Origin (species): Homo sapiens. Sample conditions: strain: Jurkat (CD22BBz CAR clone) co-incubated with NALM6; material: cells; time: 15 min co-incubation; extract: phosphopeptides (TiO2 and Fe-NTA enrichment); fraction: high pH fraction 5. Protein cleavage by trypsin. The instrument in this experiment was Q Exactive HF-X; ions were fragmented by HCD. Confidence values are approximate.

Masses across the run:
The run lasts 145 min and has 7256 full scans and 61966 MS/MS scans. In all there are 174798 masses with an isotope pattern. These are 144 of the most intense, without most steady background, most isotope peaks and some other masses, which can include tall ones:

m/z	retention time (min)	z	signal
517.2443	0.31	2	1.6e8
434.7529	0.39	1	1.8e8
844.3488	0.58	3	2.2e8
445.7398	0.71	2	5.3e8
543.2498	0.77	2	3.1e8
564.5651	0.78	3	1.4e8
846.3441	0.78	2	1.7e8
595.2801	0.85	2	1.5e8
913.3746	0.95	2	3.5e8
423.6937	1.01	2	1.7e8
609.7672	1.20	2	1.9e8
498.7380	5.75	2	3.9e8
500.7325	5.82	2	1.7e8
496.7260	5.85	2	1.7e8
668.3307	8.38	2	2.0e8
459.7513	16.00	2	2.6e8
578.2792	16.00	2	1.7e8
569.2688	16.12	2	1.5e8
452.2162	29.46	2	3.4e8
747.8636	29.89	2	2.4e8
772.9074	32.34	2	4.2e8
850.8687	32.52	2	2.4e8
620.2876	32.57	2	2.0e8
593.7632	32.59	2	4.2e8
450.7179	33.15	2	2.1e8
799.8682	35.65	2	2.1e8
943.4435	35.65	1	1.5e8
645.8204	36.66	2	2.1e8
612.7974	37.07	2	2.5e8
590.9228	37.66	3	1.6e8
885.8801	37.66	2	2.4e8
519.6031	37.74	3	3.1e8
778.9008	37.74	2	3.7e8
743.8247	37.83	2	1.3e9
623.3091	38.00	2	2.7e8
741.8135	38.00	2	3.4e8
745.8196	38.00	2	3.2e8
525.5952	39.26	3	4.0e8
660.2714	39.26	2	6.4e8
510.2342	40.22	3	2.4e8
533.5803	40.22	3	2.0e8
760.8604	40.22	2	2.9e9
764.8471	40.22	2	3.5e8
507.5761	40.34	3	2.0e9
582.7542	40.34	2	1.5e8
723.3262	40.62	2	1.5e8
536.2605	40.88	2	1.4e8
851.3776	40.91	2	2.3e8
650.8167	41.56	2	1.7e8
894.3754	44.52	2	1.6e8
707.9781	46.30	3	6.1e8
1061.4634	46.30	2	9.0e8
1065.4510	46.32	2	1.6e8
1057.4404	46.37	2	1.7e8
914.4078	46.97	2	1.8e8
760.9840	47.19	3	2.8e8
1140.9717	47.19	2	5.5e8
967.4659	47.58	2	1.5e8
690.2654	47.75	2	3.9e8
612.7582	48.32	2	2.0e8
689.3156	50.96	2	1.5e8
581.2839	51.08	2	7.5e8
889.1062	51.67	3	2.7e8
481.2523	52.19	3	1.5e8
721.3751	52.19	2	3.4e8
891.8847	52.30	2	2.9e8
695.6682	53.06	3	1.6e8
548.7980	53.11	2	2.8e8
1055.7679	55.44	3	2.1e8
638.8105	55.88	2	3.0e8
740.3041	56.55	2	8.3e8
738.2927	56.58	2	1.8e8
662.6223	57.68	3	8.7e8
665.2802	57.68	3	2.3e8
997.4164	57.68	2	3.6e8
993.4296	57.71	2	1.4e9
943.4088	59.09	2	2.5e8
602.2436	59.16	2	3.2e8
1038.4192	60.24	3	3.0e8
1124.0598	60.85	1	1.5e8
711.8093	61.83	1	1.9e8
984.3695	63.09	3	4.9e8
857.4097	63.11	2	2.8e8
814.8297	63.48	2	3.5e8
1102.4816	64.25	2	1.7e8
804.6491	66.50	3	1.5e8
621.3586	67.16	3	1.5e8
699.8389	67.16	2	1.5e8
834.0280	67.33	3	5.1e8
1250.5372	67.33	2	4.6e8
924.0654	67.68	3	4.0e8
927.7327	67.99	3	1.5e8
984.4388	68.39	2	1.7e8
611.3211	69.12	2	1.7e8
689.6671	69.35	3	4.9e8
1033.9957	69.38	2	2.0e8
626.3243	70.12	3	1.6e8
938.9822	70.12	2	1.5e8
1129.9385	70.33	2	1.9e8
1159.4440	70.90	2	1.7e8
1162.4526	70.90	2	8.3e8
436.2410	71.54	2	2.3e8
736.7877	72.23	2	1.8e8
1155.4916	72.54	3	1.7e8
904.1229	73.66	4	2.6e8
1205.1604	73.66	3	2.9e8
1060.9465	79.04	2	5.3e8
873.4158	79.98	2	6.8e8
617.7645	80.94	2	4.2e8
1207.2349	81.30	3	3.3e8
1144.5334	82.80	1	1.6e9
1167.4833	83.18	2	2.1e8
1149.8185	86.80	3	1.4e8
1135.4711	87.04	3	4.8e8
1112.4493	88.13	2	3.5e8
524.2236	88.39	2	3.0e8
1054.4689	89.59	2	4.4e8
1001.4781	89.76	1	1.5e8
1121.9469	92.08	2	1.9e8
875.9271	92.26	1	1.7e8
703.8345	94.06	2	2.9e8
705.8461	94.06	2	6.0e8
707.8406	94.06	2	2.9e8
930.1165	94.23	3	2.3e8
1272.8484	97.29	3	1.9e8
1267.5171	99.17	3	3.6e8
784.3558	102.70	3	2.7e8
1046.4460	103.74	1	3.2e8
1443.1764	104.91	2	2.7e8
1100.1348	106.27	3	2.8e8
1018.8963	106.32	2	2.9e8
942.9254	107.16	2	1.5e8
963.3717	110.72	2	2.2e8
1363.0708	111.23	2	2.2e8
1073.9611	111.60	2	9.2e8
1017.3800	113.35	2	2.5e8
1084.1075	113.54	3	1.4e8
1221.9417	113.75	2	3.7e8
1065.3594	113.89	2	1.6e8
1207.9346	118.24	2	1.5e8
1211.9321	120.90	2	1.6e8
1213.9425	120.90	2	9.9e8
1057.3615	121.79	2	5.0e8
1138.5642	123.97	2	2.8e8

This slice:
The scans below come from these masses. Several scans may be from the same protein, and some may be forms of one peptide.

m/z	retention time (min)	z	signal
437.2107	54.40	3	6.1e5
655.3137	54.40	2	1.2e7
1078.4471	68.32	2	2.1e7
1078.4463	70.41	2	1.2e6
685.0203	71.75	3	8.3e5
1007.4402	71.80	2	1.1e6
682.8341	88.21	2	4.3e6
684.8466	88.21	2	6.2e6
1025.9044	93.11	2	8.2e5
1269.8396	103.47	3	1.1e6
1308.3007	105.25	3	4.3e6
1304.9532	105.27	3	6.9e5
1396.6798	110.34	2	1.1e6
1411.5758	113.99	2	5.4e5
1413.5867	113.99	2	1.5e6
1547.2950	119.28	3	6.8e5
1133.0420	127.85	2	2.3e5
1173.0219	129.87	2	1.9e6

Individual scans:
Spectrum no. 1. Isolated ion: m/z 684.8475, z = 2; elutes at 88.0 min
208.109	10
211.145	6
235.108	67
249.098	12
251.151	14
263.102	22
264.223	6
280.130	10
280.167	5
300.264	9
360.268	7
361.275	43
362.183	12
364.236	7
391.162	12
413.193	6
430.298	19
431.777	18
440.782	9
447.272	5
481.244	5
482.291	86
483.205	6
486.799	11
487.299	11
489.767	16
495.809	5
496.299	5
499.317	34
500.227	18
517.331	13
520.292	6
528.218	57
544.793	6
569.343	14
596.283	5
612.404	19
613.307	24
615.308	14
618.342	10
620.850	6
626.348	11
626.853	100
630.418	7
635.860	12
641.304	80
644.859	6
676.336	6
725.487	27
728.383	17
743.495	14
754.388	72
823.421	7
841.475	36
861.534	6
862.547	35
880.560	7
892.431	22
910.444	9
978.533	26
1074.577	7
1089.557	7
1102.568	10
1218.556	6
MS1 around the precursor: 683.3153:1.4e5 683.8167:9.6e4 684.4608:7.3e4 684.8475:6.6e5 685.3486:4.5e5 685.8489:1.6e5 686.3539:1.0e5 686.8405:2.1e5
Fragment annotation: [(264.22, "y2"), (361.28, "y3"), (615.31, "y5"), (728.38, "y6"), (841.48, "y7"), (978.53, "y8"), (489.77, "y8++"), (263.10, "b2"), (391.16, "b3"), (528.22, "b4"), (641.30, "b5"), (754.39, "b6"), (1218.56, "b10"), (430.30, "y4-H3PO4"), (517.33, "y5-H3PO4"), (630.42, "y6-H3PO4"), (743.50, "y7-H3PO4"), (880.56, "y8-H3PO4"), (440.78, "y8-H3PO4++"), (1089.56, "y9-NH3"), (544.79, "y9-H2O++"), (823.42, "b7-H2O"), (910.44, "b8-H3PO4"), (235.11, "a2"), (500.23, "a4"), (613.31, "a5"), (635.86, "precursor-H3PO4++"), (676.34, "precursor-NH3++"), (211.15, "int(PL)"), (251.15, "int(HL)"), (364.24, "int(HLI)"), (413.19, "int(FQH)")]
Suggested sequence: DFQHLISS[Phospho]PLK[Label:2H(4)] (strong, 90%) or DFQHLIS[Phospho]SPLK[Label:2H(4)] (very weak, 5%)
Same sequence; the site is what is uncertain.

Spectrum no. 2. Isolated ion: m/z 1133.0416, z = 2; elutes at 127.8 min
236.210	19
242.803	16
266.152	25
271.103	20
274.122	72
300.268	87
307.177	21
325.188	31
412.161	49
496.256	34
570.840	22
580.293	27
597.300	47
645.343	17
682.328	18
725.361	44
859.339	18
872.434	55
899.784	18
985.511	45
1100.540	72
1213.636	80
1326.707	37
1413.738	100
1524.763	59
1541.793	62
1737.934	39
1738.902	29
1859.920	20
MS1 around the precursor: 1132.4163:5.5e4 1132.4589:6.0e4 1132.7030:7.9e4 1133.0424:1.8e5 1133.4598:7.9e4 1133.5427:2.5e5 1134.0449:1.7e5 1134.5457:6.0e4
Fragment annotation: [(496.26, "y4"), (597.30, "y5"), (725.36, "y6"), (872.43, "y7"), (985.51, "y8"), (1100.54, "y9"), (1213.64, "y10"), (1326.71, "y11"), (1413.74, "y12"), (1541.79, "y13"), (1737.93, "y15"), (274.12, "b2"), (1524.76, "y13-NH3"), (325.19, "int(PVQ)")]
Suggested sequence: IC[Carbamidomethyl]SS[Phospho]PVQSLLDLFQTSEEK[Label:2H(4)] (moderate, 75%) or IC[Carbamidomethyl]S[Phospho]SPVQSLLDLFQTSEEK[Label:2H(4)] (very weak, 25%)
Same sequence; the site is what is uncertain.

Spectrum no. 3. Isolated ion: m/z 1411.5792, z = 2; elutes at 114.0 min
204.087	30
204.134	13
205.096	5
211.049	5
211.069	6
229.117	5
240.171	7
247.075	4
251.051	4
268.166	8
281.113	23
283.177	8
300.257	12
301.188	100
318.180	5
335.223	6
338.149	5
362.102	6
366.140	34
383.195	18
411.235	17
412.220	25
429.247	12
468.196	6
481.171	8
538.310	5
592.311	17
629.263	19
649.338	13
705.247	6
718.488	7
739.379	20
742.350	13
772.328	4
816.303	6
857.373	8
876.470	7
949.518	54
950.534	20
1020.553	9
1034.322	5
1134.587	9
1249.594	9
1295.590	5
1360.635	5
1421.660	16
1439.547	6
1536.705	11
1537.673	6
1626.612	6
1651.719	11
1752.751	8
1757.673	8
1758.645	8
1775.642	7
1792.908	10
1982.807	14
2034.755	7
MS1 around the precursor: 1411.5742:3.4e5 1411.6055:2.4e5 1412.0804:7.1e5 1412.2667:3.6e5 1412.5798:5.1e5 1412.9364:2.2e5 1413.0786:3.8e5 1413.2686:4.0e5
Fragment annotation: [(204.13, "y2"), (301.19, "y3"), (429.25, "y4"), (592.31, "y5"), (739.38, "y6"), (949.52, "y8"), (1020.55, "y9"), (1134.59, "y10"), (1421.66, "y13"), (1536.71, "y14"), (1651.72, "y15"), (1752.75, "y16"), (1982.81, "y18"), (366.14, "b3"), (481.17, "b4"), (283.18, "y3-H2O"), (411.24, "y4-H2O"), (412.22, "y4-NH3"), (268.17, "b3-H3PO4"), (383.20, "b4-H3PO4"), (629.26, "b6-H3PO4"), (742.35, "b7-H3PO4"), (857.37, "b8-H3PO4"), (1775.64, "b17-H3PO4"), (338.15, "a3"), (229.12, "int(DL)"), (247.08, "int(DM)"), (362.10, "int(DMD)"), (649.34, "int(PLFYQ)")]
Suggested sequence: S[Phospho]VVDMDLDDTDDGDDNAPLFYQPGK (very strong, 99%)

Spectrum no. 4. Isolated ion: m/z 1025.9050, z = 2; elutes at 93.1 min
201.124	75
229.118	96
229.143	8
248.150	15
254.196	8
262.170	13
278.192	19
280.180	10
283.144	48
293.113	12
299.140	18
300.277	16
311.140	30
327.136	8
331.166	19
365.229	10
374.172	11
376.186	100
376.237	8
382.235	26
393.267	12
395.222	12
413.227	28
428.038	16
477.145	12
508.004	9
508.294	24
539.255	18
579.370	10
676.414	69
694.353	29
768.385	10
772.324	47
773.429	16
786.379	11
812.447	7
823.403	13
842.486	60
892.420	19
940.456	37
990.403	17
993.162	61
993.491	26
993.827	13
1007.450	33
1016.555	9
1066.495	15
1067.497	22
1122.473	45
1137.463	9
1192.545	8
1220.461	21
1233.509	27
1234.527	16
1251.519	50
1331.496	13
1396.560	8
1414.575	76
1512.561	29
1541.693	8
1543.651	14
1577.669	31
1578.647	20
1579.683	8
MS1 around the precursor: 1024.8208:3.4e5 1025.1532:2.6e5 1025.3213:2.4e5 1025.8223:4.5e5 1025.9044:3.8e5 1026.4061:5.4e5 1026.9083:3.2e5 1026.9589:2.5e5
Fragment annotation: [(280.18, "y2"), (393.27, "y3"), (508.29, "y4"), (694.35, "y6"), (823.40, "y7"), (990.40, "y8"), (1220.46, "y10"), (1512.56, "y12"), (229.12, "b2"), (376.19, "b3"), (539.26, "b4"), (262.17, "y2-H2O"), (376.24, "y3-NH3"), (892.42, "y8-H3PO4"), (1007.45, "y9-H3PO4"), (1122.47, "y10-H3PO4"), (1251.52, "y11-H3PO4"), (1331.50, "y11-H2O"), (1414.58, "y12-H3PO4"), (1577.67, "y13-H3PO4"), (201.12, "a2"), (283.14, "int(FY-CO)"), (293.11, "int(YE)"), (299.14, "int(YY-CO)"), (311.14, "int(FY)"), (327.14, "int(YY)")]
Suggested sequence: DIFYYEDDS[Phospho]EGEDIEK[Label:2H(4)] (very strong, 99%)

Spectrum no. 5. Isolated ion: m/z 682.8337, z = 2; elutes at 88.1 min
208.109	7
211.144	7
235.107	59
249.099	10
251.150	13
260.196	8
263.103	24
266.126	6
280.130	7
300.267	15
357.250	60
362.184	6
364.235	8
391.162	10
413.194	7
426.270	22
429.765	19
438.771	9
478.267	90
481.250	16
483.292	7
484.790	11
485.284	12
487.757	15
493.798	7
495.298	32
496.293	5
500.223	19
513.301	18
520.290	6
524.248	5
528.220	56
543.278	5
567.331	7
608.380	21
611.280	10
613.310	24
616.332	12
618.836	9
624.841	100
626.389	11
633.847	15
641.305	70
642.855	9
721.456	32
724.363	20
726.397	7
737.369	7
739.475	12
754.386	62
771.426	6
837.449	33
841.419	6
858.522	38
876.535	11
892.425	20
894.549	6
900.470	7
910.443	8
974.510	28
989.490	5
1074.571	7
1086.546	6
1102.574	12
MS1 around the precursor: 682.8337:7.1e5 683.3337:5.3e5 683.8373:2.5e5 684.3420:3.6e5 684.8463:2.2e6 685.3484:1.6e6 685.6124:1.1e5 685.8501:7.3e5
Relative to scan 1, this peptide measures about 4.03 Da lighter. Shared peaks include scan 1's b2, b3, b4, b5 and b6. Moved by the same mass: that scan's y2 to 260.20, y3 to 357.25, y5 to 611.28, y6 to 724.36, y7 to 837.45.
Fragment annotation: [(260.20, "y2"), (357.25, "y3"), (524.25, "y4"), (611.28, "y5"), (724.36, "y6"), (837.45, "y7"), (974.51, "y8"), (487.76, "y8++"), (1102.57, "y9"), (263.10, "b2"), (391.16, "b3"), (528.22, "b4"), (641.31, "b5"), (754.39, "b6"), (841.42, "b7"), (426.27, "y4-H3PO4"), (513.30, "y5-H3PO4"), (626.39, "y6-H3PO4"), (739.48, "y7-H3PO4"), (876.54, "y8-H3PO4"), (438.77, "y8-H3PO4++"), (543.28, "y9-NH3++"), (737.37, "b6-NH3"), (910.44, "b8-H3PO4"), (235.11, "a2"), (500.22, "a4"), (613.31, "a5"), (726.40, "a6"), (633.85, "precursor-H3PO4++"), (211.14, "int(PL)"), (251.15, "int(HL)"), (266.13, "int(QH)"), (364.24, "int(HLI)"), (413.19, "int(FQH)")]
Suggested sequence: DFQHLISS[Phospho]PLK (very strong, 99%)

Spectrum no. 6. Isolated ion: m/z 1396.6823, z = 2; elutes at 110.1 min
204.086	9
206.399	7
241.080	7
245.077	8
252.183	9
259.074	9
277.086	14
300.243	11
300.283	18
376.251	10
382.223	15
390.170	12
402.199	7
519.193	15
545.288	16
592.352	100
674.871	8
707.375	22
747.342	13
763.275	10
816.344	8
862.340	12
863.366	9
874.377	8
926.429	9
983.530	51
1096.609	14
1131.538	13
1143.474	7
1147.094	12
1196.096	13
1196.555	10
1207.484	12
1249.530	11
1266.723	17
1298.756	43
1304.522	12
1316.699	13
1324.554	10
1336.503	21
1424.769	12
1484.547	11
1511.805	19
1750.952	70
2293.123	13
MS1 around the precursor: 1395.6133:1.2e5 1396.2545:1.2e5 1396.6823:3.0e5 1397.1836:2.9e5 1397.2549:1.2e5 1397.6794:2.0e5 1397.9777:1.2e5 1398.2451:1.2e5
Fragment annotation: [(592.35, "y5"), (707.38, "y6"), (983.53, "y8"), (1096.61, "y9"), (1266.72, "y11"), (1424.77, "y13"), (1511.81, "y14"), (1750.95, "y17"), (1196.10, "y23++"), (402.20, "b5"), (1147.09, "y23-H3PO4++")]
Suggested sequence: AASTAPSSTST[Phospho]PAASSAGLIYIDPSNLR[Label:13C(6)] (very weak, 25%) or AASTAPS[Phospho]STSTPAASSAGLIYIDPSNLR[Label:13C(6)] (very weak, 20%) or AASTAPSS[Phospho]TSTPAASSAGLIYIDPSNLR[Label:13C(6)] (very weak, 20%) or AASTAPSSTS[Phospho]TPAASSAGLIYIDPSNLR[Label:13C(6)] (very weak, 10%)
Same sequence; the site is what is uncertain.

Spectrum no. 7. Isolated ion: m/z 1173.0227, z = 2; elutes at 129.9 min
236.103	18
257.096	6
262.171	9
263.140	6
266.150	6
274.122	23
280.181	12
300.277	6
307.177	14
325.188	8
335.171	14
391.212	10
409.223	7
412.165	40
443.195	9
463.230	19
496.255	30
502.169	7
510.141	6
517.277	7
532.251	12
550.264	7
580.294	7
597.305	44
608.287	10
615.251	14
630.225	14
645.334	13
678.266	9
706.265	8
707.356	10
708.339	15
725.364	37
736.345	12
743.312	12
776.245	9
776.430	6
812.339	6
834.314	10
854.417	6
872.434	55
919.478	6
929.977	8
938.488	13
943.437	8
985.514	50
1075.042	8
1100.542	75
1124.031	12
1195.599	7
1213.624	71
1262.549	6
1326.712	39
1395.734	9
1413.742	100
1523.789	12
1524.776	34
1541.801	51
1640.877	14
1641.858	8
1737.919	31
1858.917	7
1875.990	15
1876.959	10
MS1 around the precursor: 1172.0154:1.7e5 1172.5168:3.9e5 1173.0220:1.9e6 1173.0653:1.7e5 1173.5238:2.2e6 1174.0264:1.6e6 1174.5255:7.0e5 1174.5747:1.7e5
Fragment annotation: [(280.18, "y2"), (409.22, "y3"), (496.26, "y4"), (597.31, "y5"), (725.36, "y6"), (872.43, "y7"), (985.51, "y8"), (1100.54, "y9"), (1213.62, "y10"), (1326.71, "y11"), (1413.74, "y12"), (1541.80, "y13"), (1640.88, "y14"), (1737.92, "y15"), (274.12, "b2"), (262.17, "y2-H2O"), (391.21, "y3-H2O"), (707.36, "y6-H2O"), (708.34, "y6-NH3"), (854.42, "y7-H2O"), (1395.73, "y12-H2O"), (1523.79, "y13-H2O"), (1524.78, "y13-NH3"), (510.14, "b4-H3PO4"), (706.27, "b6-H3PO4"), (1262.55, "b11-H3PO4"), (1124.03, "precursor-H3PO4++"), (325.19, "int(PVQ)")]
Suggested sequence: IC[Carbamidomethyl]S[Phospho]S[Phospho]PVQSLLDLFQTSEEK[Label:2H(4)] (very strong, 99%)

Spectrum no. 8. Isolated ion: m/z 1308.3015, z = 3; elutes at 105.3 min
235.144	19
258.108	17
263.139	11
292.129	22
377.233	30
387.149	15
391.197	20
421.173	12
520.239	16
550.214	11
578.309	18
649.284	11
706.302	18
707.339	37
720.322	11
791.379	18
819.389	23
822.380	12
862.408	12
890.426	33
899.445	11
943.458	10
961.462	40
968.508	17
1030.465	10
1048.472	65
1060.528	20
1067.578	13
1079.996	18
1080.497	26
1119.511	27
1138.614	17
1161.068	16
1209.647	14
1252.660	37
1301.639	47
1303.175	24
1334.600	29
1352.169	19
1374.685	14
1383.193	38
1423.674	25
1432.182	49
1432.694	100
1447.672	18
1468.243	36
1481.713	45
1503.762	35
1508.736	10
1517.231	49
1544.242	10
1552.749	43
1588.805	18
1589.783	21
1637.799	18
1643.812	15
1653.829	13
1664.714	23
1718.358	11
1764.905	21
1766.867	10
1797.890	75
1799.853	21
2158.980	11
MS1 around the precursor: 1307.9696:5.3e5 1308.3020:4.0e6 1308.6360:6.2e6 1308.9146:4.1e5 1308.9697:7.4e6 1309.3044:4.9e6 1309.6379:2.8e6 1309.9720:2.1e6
Fragment annotation: [(377.23, "y3"), (578.31, "y6"), (822.38, "y8"), (1048.47, "y10"), (1119.51, "y11"), (1334.60, "y13"), (1447.67, "y14"), (1643.81, "y16"), (1797.89, "y18"), (899.45, "y18++"), (2158.98, "y21"), (1080.00, "y21++"), (1161.07, "y22++"), (1301.64, "y25++"), (1352.17, "y26++"), (1432.18, "y27++"), (1481.71, "y28++"), (1517.23, "y29++"), (1552.75, "y30++"), (1637.80, "y32++"), (1766.87, "y34++"), (263.14, "b2"), (391.20, "b3"), (520.24, "b4"), (649.28, "b5"), (706.30, "b6"), (819.39, "b7"), (890.43, "b8"), (961.46, "b9"), (1060.53, "b10"), (1764.91, "b16"), (1030.47, "y10-H2O"), (1252.66, "y25-H3PO4++"), (1303.18, "y26-H3PO4++"), (1383.19, "y27-H3PO4++"), (1423.67, "y27-NH3++"), (1468.24, "y29-H3PO4++"), (1508.74, "y29-NH3++"), (1503.76, "y30-H3PO4++"), (1544.24, "y30-NH3++"), (1588.81, "y32-H3PO4++"), (943.46, "b9-H2O"), (235.14, "a2"), (258.11, "int(QE)"), (292.13, "int(YQ)"), (387.15, "int(QEE)"), (421.17, "int(YQE)"), (550.21, "int(YQEE)"), (1080.50, "y21++ isotope"), (1432.69, "y27++ isotope")]
Suggested sequence: VYQEEGLAAVC[Carbamidomethyl]TPALR[Label:13C(6)]PPS[Phospho]PGPVLSQAPEDEGGSPEK[Label:2H(4)] (very strong, 99%)

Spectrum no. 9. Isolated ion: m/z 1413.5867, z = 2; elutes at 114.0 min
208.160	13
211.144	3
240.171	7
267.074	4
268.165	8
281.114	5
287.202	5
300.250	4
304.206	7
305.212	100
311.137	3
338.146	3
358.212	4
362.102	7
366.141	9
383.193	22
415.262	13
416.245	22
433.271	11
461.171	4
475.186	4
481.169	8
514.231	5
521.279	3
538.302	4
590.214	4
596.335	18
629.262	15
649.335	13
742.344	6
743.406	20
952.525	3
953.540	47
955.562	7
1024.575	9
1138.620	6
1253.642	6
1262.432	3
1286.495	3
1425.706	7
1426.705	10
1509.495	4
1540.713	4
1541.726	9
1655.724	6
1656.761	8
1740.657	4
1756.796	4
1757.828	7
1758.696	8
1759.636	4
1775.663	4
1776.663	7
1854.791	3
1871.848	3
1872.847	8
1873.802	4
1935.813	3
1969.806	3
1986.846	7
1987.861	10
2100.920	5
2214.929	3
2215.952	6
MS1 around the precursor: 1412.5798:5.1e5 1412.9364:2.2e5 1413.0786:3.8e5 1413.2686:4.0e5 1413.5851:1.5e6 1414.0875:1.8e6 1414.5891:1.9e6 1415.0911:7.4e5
Compared with scan 3, the neutral mass is about 4.02 Da heavier. The peaks in common include scan 3's b3 and b4. Shifted by that mass: scan 3's y4 to 433.27, y5 to 596.34, y6 to 743.41, y8 to 953.54, y9 to 1024.58.
Fragment annotation: [(208.16, "y2"), (305.21, "y3"), (433.27, "y4"), (596.34, "y5"), (743.41, "y6"), (953.54, "y8"), (1024.58, "y9"), (1138.62, "y10"), (1253.64, "y11"), (1425.71, "y13"), (1540.71, "y14"), (1756.80, "y16"), (1871.85, "y17"), (1986.85, "y18"), (267.07, "b2"), (366.14, "b3"), (481.17, "b4"), (287.20, "y3-H2O"), (415.26, "y4-H2O"), (416.25, "y4-NH3"), (1854.79, "y17-NH3"), (1969.81, "y18-NH3"), (268.17, "b3-H3PO4"), (383.19, "b4-H3PO4"), (514.23, "b5-H3PO4"), (629.26, "b6-H3PO4"), (742.34, "b7-H3PO4"), (1775.66, "b17-H3PO4"), (338.15, "a3"), (211.14, "int(PL)"), (311.14, "int(FY)"), (358.21, "int(PLF)"), (362.10, "int(DMD)"), (461.17, "int(VDMD)"), (475.19, "int(DMDL)"), (521.28, "int(PLFY)"), (649.34, "int(PLFYQ)"), (1426.71, "y13 isotope"), (1776.66, "b17-H3PO4 isotope"), (1987.86, "y18 isotope")]
Suggested sequence: S[Phospho]VVDMDLDDTDDGDDNAPLFYQPGK[Label:2H(4)] (very strong, 99%)

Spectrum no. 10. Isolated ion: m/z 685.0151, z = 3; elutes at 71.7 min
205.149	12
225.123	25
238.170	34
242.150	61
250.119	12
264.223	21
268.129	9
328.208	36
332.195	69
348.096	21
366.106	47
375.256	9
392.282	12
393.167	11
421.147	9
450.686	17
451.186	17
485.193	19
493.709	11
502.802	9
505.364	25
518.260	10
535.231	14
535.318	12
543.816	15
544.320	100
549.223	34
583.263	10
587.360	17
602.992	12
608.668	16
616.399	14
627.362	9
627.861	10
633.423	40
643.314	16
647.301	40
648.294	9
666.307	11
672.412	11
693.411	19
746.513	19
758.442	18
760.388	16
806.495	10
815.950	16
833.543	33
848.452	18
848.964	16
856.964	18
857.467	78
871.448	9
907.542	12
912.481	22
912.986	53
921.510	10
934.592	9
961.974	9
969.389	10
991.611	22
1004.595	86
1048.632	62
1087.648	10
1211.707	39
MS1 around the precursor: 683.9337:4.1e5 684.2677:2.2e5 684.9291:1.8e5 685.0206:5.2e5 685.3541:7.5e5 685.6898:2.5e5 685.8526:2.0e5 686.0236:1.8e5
Fragment annotation: [(264.22, "y2"), (392.28, "y3"), (505.36, "y4"), (633.42, "y5"), (746.51, "y6"), (833.54, "y7"), (934.59, "y8"), (991.61, "y9"), (1048.63, "y10"), (1211.71, "y11"), (672.41, "y12++"), (758.44, "y14++"), (815.95, "y15++"), (242.15, "b2"), (375.26, "y3-NH3"), (616.40, "y5-NH3"), (857.47, "y16-H3PO4++"), (921.51, "y17-H3PO4++"), (961.97, "y17-NH3++"), (225.12, "b2-NH3")]
Suggested sequence: IQT[Phospho]DGDK[Label:2H(4)]YGGTSIQLQLK[Label:2H(4)] (strong, 90%)

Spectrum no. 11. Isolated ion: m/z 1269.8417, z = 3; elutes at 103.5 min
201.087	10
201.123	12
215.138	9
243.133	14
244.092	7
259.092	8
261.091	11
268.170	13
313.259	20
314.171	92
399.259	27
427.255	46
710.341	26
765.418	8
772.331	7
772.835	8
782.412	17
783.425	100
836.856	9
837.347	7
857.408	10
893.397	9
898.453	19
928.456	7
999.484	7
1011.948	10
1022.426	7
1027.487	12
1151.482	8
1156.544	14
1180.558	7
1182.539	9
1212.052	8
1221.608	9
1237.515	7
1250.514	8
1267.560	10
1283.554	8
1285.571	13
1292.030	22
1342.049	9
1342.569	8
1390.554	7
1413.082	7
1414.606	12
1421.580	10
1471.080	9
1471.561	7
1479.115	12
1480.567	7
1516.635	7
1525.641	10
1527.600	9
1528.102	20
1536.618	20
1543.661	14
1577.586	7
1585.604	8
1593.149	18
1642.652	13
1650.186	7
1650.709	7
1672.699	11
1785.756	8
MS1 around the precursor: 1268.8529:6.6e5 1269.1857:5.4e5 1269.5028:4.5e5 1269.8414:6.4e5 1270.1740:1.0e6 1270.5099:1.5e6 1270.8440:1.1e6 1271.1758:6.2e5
Fragment annotation: [(313.26, "y2"), (783.43, "y6"), (898.45, "y7"), (1027.49, "y8"), (1156.54, "y9"), (1285.57, "y10"), (1414.61, "y11"), (1543.66, "y12"), (772.33, "y12++"), (1672.70, "y13"), (836.86, "y13++"), (1785.76, "y14"), (893.40, "y14++"), (1022.43, "y16++"), (1151.48, "y18++"), (314.17, "b3"), (427.26, "b4"), (765.42, "y6-H2O"), (1267.56, "y10-H2O"), (1525.64, "y12-H2O"), (1250.51, "y20-H3PO4++"), (1390.55, "y22-H3PO4++"), (1528.10, "y24-H3PO4++"), (1585.60, "y25-H3PO4++"), (399.26, "a4"), (201.09, "int(AE)"), (215.14, "int(EI-CO)"), (243.13, "int(EI)"), (259.09, "int(EE)"), (772.84, "y12++ isotope")]
Suggested sequence: LAEIIDDC[Carbamidomethyl]VT[Phospho]S[Phospho]EEEEELEEEEEEDPEEDR[Label:13C(6)]K[Label:2H(4)] (very strong, 98%)

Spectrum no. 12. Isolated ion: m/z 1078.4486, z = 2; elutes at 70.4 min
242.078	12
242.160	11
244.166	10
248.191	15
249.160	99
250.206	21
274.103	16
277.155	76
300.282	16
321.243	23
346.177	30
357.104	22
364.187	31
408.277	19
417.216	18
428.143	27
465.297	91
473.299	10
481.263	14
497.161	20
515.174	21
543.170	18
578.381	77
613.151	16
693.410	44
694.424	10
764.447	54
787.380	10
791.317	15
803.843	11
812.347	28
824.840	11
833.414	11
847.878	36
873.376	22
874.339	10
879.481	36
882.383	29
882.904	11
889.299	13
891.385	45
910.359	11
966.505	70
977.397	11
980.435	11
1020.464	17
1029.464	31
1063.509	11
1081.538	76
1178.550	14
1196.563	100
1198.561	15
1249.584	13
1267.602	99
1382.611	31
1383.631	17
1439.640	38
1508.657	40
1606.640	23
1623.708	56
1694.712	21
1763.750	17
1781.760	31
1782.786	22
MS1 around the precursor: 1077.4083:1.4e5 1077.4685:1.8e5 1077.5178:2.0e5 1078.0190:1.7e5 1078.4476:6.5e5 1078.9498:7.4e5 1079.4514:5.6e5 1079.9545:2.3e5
Fragment annotation: [(250.21, "y2"), (321.24, "y3"), (408.28, "y4"), (465.30, "y5"), (578.38, "y6"), (693.41, "y7"), (764.45, "y8"), (879.48, "y9"), (966.51, "y10"), (1081.54, "y11"), (1196.56, "y12"), (1267.60, "y13"), (1382.61, "y14"), (1439.64, "y15"), (1606.64, "y16"), (277.16, "b2"), (364.19, "b3"), (889.30, "b8"), (1063.51, "y11-H2O"), (1178.55, "y12-H2O"), (1249.58, "y13-H2O"), (1508.66, "y16-H3PO4"), (1623.71, "y17-H3PO4"), (812.35, "y17-H3PO4++"), (1694.71, "y18-H3PO4"), (847.88, "y18-H3PO4++"), (1781.76, "y19-H3PO4"), (891.39, "y19-H3PO4++"), (346.18, "b3-H2O"), (417.22, "b4-H2O"), (791.32, "b8-H3PO4"), (977.40, "b10-H3PO4"), (249.16, "a2"), (1029.46, "precursor-H3PO4++"), (274.10, "int(SAD)")]
Suggested sequence: YLSADS[Phospho]GDADDSDADLGSAVK[Label:2H(4)] (very strong, 99%)

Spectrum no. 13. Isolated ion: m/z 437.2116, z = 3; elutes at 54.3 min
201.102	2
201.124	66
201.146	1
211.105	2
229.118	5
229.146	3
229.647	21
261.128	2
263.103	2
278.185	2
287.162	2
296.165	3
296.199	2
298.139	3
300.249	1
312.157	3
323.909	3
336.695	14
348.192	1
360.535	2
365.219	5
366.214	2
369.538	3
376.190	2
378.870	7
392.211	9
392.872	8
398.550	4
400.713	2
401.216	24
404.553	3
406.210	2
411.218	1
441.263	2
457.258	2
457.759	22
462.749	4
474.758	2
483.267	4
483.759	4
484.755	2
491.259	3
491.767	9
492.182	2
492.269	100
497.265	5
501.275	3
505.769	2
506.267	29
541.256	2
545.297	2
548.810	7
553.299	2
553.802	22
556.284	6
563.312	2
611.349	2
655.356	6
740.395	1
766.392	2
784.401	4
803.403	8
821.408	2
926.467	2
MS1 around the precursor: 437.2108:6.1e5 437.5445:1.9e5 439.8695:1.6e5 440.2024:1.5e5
Fragment annotation: [(296.17, "y2"), (229.65, "y3++"), (287.16, "y4++"), (336.70, "y5++"), (401.22, "y6++"), (457.76, "y7++"), (541.26, "y8++"), (229.12, "b2"), (441.26, "y3-NH3"), (556.28, "y4-NH3"), (655.36, "y5-NH3"), (784.40, "y6-NH3"), (392.21, "y6-H2O++"), (492.27, "y8-H3PO4++"), (548.81, "y9-H3PO4++"), (211.11, "b2-H2O"), (298.14, "b3-H3PO4"), (201.12, "a2"), (404.55, "precursor-H3PO4+++"), (506.27, "int(EVDR[Label:13C(6)])")]
Suggested sequence: DLS[Phospho]LEVDR[Label:13C(6)]DR[Label:13C(6)] (very strong, 99%)

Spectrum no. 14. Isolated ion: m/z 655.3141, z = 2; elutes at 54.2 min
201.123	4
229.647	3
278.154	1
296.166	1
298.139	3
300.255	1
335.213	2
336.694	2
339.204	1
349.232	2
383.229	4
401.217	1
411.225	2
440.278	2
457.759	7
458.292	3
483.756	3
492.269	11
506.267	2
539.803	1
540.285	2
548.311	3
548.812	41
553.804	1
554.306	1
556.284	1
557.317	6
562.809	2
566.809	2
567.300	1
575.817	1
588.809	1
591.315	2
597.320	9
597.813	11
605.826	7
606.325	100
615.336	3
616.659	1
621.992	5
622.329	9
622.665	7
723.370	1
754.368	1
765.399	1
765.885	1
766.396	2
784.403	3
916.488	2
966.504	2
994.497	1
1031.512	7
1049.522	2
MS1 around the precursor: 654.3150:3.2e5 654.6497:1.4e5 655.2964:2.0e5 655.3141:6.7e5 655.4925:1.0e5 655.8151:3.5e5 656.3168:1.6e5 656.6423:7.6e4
Same neutral mass as scan 13, in a different charge state and at about the same time. The peaks in common include that scan's y2, y5++, y6++ and y7++.
Fragment annotation: [(296.17, "y2"), (458.29, "y3"), (336.69, "y5++"), (401.22, "y6++"), (457.76, "y7++"), (278.15, "y2-H2O"), (440.28, "y3-H2O"), (556.28, "y4-NH3"), (784.40, "y6-NH3"), (492.27, "y8-H3PO4++"), (548.81, "y9-H3PO4++"), (298.14, "b3-H3PO4"), (411.23, "b4-H3PO4"), (754.37, "b7-H3PO4"), (916.49, "b8-H3PO4"), (1031.51, "b9-H3PO4"), (201.12, "a2"), (606.33, "precursor-H3PO4++"), (506.27, "int(EVDR[Label:13C(6)])")]
Suggested sequence: DLS[Phospho]LEVDR[Label:13C(6)]DR[Label:13C(6)] (very strong, 99%)

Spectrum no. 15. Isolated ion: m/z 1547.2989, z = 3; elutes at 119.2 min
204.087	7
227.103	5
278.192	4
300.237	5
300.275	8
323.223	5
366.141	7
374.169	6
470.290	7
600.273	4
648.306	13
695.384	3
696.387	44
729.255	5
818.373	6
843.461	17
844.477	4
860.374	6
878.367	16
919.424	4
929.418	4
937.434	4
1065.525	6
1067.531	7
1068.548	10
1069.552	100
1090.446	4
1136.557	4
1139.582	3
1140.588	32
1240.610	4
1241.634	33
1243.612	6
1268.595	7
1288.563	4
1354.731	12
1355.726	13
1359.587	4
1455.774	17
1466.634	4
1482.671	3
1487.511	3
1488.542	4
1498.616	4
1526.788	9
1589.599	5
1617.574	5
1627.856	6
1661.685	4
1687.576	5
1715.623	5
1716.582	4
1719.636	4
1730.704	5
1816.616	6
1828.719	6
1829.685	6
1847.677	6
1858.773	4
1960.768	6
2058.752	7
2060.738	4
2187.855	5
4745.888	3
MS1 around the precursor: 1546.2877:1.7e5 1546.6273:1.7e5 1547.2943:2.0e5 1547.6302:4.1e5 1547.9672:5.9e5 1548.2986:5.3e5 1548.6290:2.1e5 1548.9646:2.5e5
Fragment annotation: [(323.22, "y3"), (470.29, "y4"), (696.39, "y6"), (843.46, "y7"), (1069.55, "y9"), (1140.59, "y10"), (1241.63, "y11"), (1354.73, "y12"), (1455.77, "y13"), (1526.79, "y14"), (1627.86, "y15"), (878.37, "b8"), (1090.45, "b10"), (1487.51, "b13"), (1687.58, "b15"), (1816.62, "b16"), (2058.75, "b18"), (1589.60, "b15-H3PO4"), (1847.68, "b17-H3PO4"), (1960.77, "b18-H3PO4"), (227.10, "int(PE)"), (374.17, "int(PEF)"), (648.31, "int(PPTHSQ)"), (1355.73, "y12 isotope")]
Suggested sequence: DDPPTHSQPDS[Phospho]DDEAEEIQWS[Phospho]DDENTATLTAPEFPEFATK[Label:2H(4)] (strong, 90%)

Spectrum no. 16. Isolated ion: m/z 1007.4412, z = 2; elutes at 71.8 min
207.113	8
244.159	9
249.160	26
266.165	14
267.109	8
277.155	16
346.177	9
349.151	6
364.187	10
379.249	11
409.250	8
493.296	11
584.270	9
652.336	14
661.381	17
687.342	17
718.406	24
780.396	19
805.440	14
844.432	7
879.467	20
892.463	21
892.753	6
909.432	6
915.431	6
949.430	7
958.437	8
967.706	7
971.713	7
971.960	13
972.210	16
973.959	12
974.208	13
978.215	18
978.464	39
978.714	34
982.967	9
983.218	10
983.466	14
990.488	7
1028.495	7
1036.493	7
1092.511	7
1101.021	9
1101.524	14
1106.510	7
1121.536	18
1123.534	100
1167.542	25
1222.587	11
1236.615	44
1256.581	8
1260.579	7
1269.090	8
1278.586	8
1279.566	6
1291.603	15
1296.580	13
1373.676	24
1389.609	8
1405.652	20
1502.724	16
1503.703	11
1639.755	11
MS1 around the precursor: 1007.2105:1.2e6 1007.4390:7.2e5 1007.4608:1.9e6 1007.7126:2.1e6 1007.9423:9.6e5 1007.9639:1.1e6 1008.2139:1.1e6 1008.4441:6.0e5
Fragment annotation: [(266.17, "y2"), (379.25, "y3"), (493.30, "y4"), (661.38, "y6"), (718.41, "y7"), (805.44, "y8"), (892.46, "y9"), (1121.54, "y11"), (1222.59, "y12"), (277.16, "b2"), (364.19, "b3"), (1291.60, "y13-H3PO4"), (1405.65, "y14-H3PO4"), (1639.76, "y16-H3PO4"), (346.18, "b3-H2O"), (249.16, "a2"), (349.15, "int(SFN)")]
Suggested sequence: IYSFNS[Phospho]TNDSSGPANLDK[Label:2H(4)] (strong, 95%)

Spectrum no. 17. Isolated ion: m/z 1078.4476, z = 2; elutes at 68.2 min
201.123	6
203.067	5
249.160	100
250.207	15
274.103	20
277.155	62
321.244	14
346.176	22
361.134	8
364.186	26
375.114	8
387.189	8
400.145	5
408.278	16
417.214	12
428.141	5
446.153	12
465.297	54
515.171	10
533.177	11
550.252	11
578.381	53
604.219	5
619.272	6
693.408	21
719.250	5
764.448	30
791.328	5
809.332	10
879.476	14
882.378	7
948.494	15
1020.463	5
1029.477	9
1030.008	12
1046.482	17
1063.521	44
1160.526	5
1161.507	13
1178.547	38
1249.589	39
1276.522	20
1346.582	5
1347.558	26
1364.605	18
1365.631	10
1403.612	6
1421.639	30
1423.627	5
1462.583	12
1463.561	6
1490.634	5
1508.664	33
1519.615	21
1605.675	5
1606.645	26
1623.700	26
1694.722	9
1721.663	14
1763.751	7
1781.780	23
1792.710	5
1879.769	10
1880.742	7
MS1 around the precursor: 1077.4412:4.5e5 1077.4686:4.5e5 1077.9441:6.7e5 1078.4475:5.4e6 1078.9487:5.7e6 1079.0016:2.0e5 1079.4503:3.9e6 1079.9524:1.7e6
The same precursor as scan 12, but 2 min earlier. A modification may sit on another residue here, which would move the fragments between the two sites. Recurring here: that scan's y3, y4, y5, y6, y7, y8, y9 and y16.
Fragment annotation: [(250.21, "y2"), (321.24, "y3"), (408.28, "y4"), (465.30, "y5"), (578.38, "y6"), (693.41, "y7"), (764.45, "y8"), (879.48, "y9"), (1046.48, "y10"), (1161.51, "y11"), (1276.52, "y12"), (1347.56, "y13"), (1462.58, "y14"), (1519.62, "y15"), (1606.65, "y16"), (1721.66, "y17"), (1792.71, "y18"), (277.16, "b2"), (364.19, "b3"), (550.25, "b5"), (809.33, "b8"), (948.49, "y10-H3PO4"), (1063.52, "y11-H3PO4"), (1178.55, "y12-H3PO4"), (1249.59, "y13-H3PO4"), (1364.61, "y14-H3PO4"), (1421.64, "y15-H3PO4"), (1508.66, "y16-H3PO4"), (1623.70, "y17-H3PO4"), (1694.72, "y18-H3PO4"), (1781.78, "y19-H3PO4"), (346.18, "b3-H2O"), (417.21, "b4-H2O"), (619.27, "b6-H2O"), (791.33, "b8-H2O"), (249.16, "a2"), (201.12, "int(LS)"), (203.07, "int(DS)"), (274.10, "int(SAD)"), (361.13, "int(SADS)"), (375.11, "int(DSGD)"), (387.19, "int(LSAD)")]
Suggested sequence: YLSADSGDADDS[Phospho]DADLGSAVK[Label:2H(4)] (very strong, 99%)

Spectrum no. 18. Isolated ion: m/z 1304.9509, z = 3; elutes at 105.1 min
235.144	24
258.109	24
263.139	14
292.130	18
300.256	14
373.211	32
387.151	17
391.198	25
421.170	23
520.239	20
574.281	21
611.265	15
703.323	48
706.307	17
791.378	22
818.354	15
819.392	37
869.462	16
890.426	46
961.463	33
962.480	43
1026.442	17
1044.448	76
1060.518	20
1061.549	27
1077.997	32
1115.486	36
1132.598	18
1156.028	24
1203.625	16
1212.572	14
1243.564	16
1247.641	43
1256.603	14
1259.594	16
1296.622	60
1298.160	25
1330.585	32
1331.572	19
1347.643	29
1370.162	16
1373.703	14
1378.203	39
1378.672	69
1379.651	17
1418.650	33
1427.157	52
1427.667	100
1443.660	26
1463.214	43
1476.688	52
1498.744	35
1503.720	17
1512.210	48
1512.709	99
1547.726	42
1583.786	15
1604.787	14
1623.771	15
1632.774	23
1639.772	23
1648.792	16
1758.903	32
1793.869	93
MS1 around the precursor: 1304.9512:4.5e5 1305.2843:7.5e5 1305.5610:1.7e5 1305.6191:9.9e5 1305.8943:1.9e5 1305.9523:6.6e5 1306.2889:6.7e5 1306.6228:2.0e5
Compared with scan 8, this peptide measures about 10.05 Da lighter. Shared peaks include scan 8's b2, b3, b4, b6, b7, b8, b9 and b10. Shifted by that mass, divided by the ion's charge: that scan's y22++ to 1156.03, y25++ to 1296.62, y27++ to 1427.16, y28++ to 1476.69, y29++ to 1512.21.
Fragment annotation: [(373.21, "y3"), (574.28, "y6"), (703.32, "y7"), (818.35, "y8"), (1044.45, "y10"), (1115.49, "y11"), (1243.56, "y12"), (1330.59, "y13"), (1443.66, "y14"), (1639.77, "y16"), (1793.87, "y18"), (1078.00, "y21++"), (1156.03, "y22++"), (1212.57, "y23++"), (1296.62, "y25++"), (1427.16, "y27++"), (1476.69, "y28++"), (1512.21, "y29++"), (1547.73, "y30++"), (1632.77, "y32++"), (263.14, "b2"), (391.20, "b3"), (520.24, "b4"), (706.31, "b6"), (819.39, "b7"), (890.43, "b8"), (961.46, "b9"), (1060.52, "b10"), (1418.65, "b13"), (1758.90, "b16"), (1026.44, "y10-H2O"), (1247.64, "y25-H3PO4++"), (1298.16, "y26-H3PO4++"), (1463.21, "y29-H3PO4++"), (1503.72, "y29-NH3++"), (1498.74, "y30-H3PO4++"), (1583.79, "y32-H3PO4++"), (1623.77, "y32-H2O++"), (235.14, "a2"), (258.11, "int(QE)"), (292.13, "int(YQ)"), (387.15, "int(QEE)"), (421.17, "int(YQE)"), (1427.67, "y27++ isotope"), (1512.71, "y29++ isotope")]
Suggested sequence: VYQEEGLAAVC[Carbamidomethyl]TPALRPPS[Phospho]PGPVLSQAPEDEGGSPEK (very strong, 99%)

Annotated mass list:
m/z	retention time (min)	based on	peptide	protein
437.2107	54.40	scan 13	DLS[Phospho]LEVDR[Label:13C(6)]DR[Label:13C(6)]	UBR5
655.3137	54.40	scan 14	DLS[Phospho]LEVDR[Label:13C(6)]DR[Label:13C(6)]	UBR5
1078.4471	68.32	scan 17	YLSADSGDADDS[Phospho]DADLGSAVK[Label:2H(4)]	TTF1
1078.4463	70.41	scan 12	YLSADS[Phospho]GDADDSDADLGSAVK[Label:2H(4)]	TTF1
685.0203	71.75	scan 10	IQT[Phospho]DGDK[Label:2H(4)]YGGTSIQLQLK[Label:2H(4)]	DBF4
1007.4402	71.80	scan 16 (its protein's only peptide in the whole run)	IYSFNS[Phospho]TNDSSGPANLDK[Label:2H(4)]	DHX29 (rests on one peptide)
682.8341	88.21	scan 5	DFQHLISS[Phospho]PLK	TTF1
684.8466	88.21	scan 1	DFQHLISS[Phospho]PLK[Label:2H(4)] (site uncertain)	TTF1
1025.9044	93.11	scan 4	DIFYYEDDS[Phospho]EGEDIEK[Label:2H(4)]	TTF1
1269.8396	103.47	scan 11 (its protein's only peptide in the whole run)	LAEIIDDC[Carbamidomethyl]VT[Phospho]S[Phospho]EEEEELEEEEEEDPEEDR[Label:13C(6)]K[Label:2H(4)]	TRERF1 (rests on one peptide)
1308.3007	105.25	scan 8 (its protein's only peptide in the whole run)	VYQEEGLAAVC[Carbamidomethyl]TPALR[Label:13C(6)]PPS[Phospho]PGPVLSQAPEDEGGSPEK[Label:2H(4)]	SCAP (rests on one peptide)
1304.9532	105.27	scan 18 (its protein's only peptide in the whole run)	VYQEEGLAAVC[Carbamidomethyl]TPALRPPS[Phospho]PGPVLSQAPEDEGGSPEK	SCAP (rests on one peptide)
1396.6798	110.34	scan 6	AASTAPSSTST[Phospho]PAASSAGLIYIDPSNLR[Label:13C(6)] (only a guess)	UBR5, if the peptide is right
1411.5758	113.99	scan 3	S[Phospho]VVDMDLDDTDDGDDNAPLFYQPGK	UBR5
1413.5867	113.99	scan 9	S[Phospho]VVDMDLDDTDDGDDNAPLFYQPGK[Label:2H(4)]	UBR5
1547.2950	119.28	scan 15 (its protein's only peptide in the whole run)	DDPPTHSQPDS[Phospho]DDEAEEIQWS[Phospho]DDENTATLTAPEFPEFATK[Label:2H(4)]	CDC123 (rests on one peptide)
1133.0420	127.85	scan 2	IC[Carbamidomethyl]SS[Phospho]PVQSLLDLFQTSEEK[Label:2H(4)] (site uncertain)	DBF4
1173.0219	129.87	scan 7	IC[Carbamidomethyl]S[Phospho]S[Phospho]PVQSLLDLFQTSEEK[Label:2H(4)]	DBF4

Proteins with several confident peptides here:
- Scans 1, 4, 5, 12 and 17: 3 peptides of Transcription termination factor 1 (TTF1, Q15361). These scans cover residues 58-68, 476-496 and 864-879 of its 905 residues.
- Scans 2, 7 and 10: 2 peptides of Protein DBF4 homolog A (DBF4, Q9UBU7). These scans cover residues 271-288 and 610-628 of its 674 residues.
- Scans 3, 9, 13 and 14: 2 peptides of E3 ubiquitin-protein ligase UBR5 (UBR5, O95071). These scans cover residues 2239-2248 and 2486-2510 of its 2799 residues. Scan 6 may belong here too.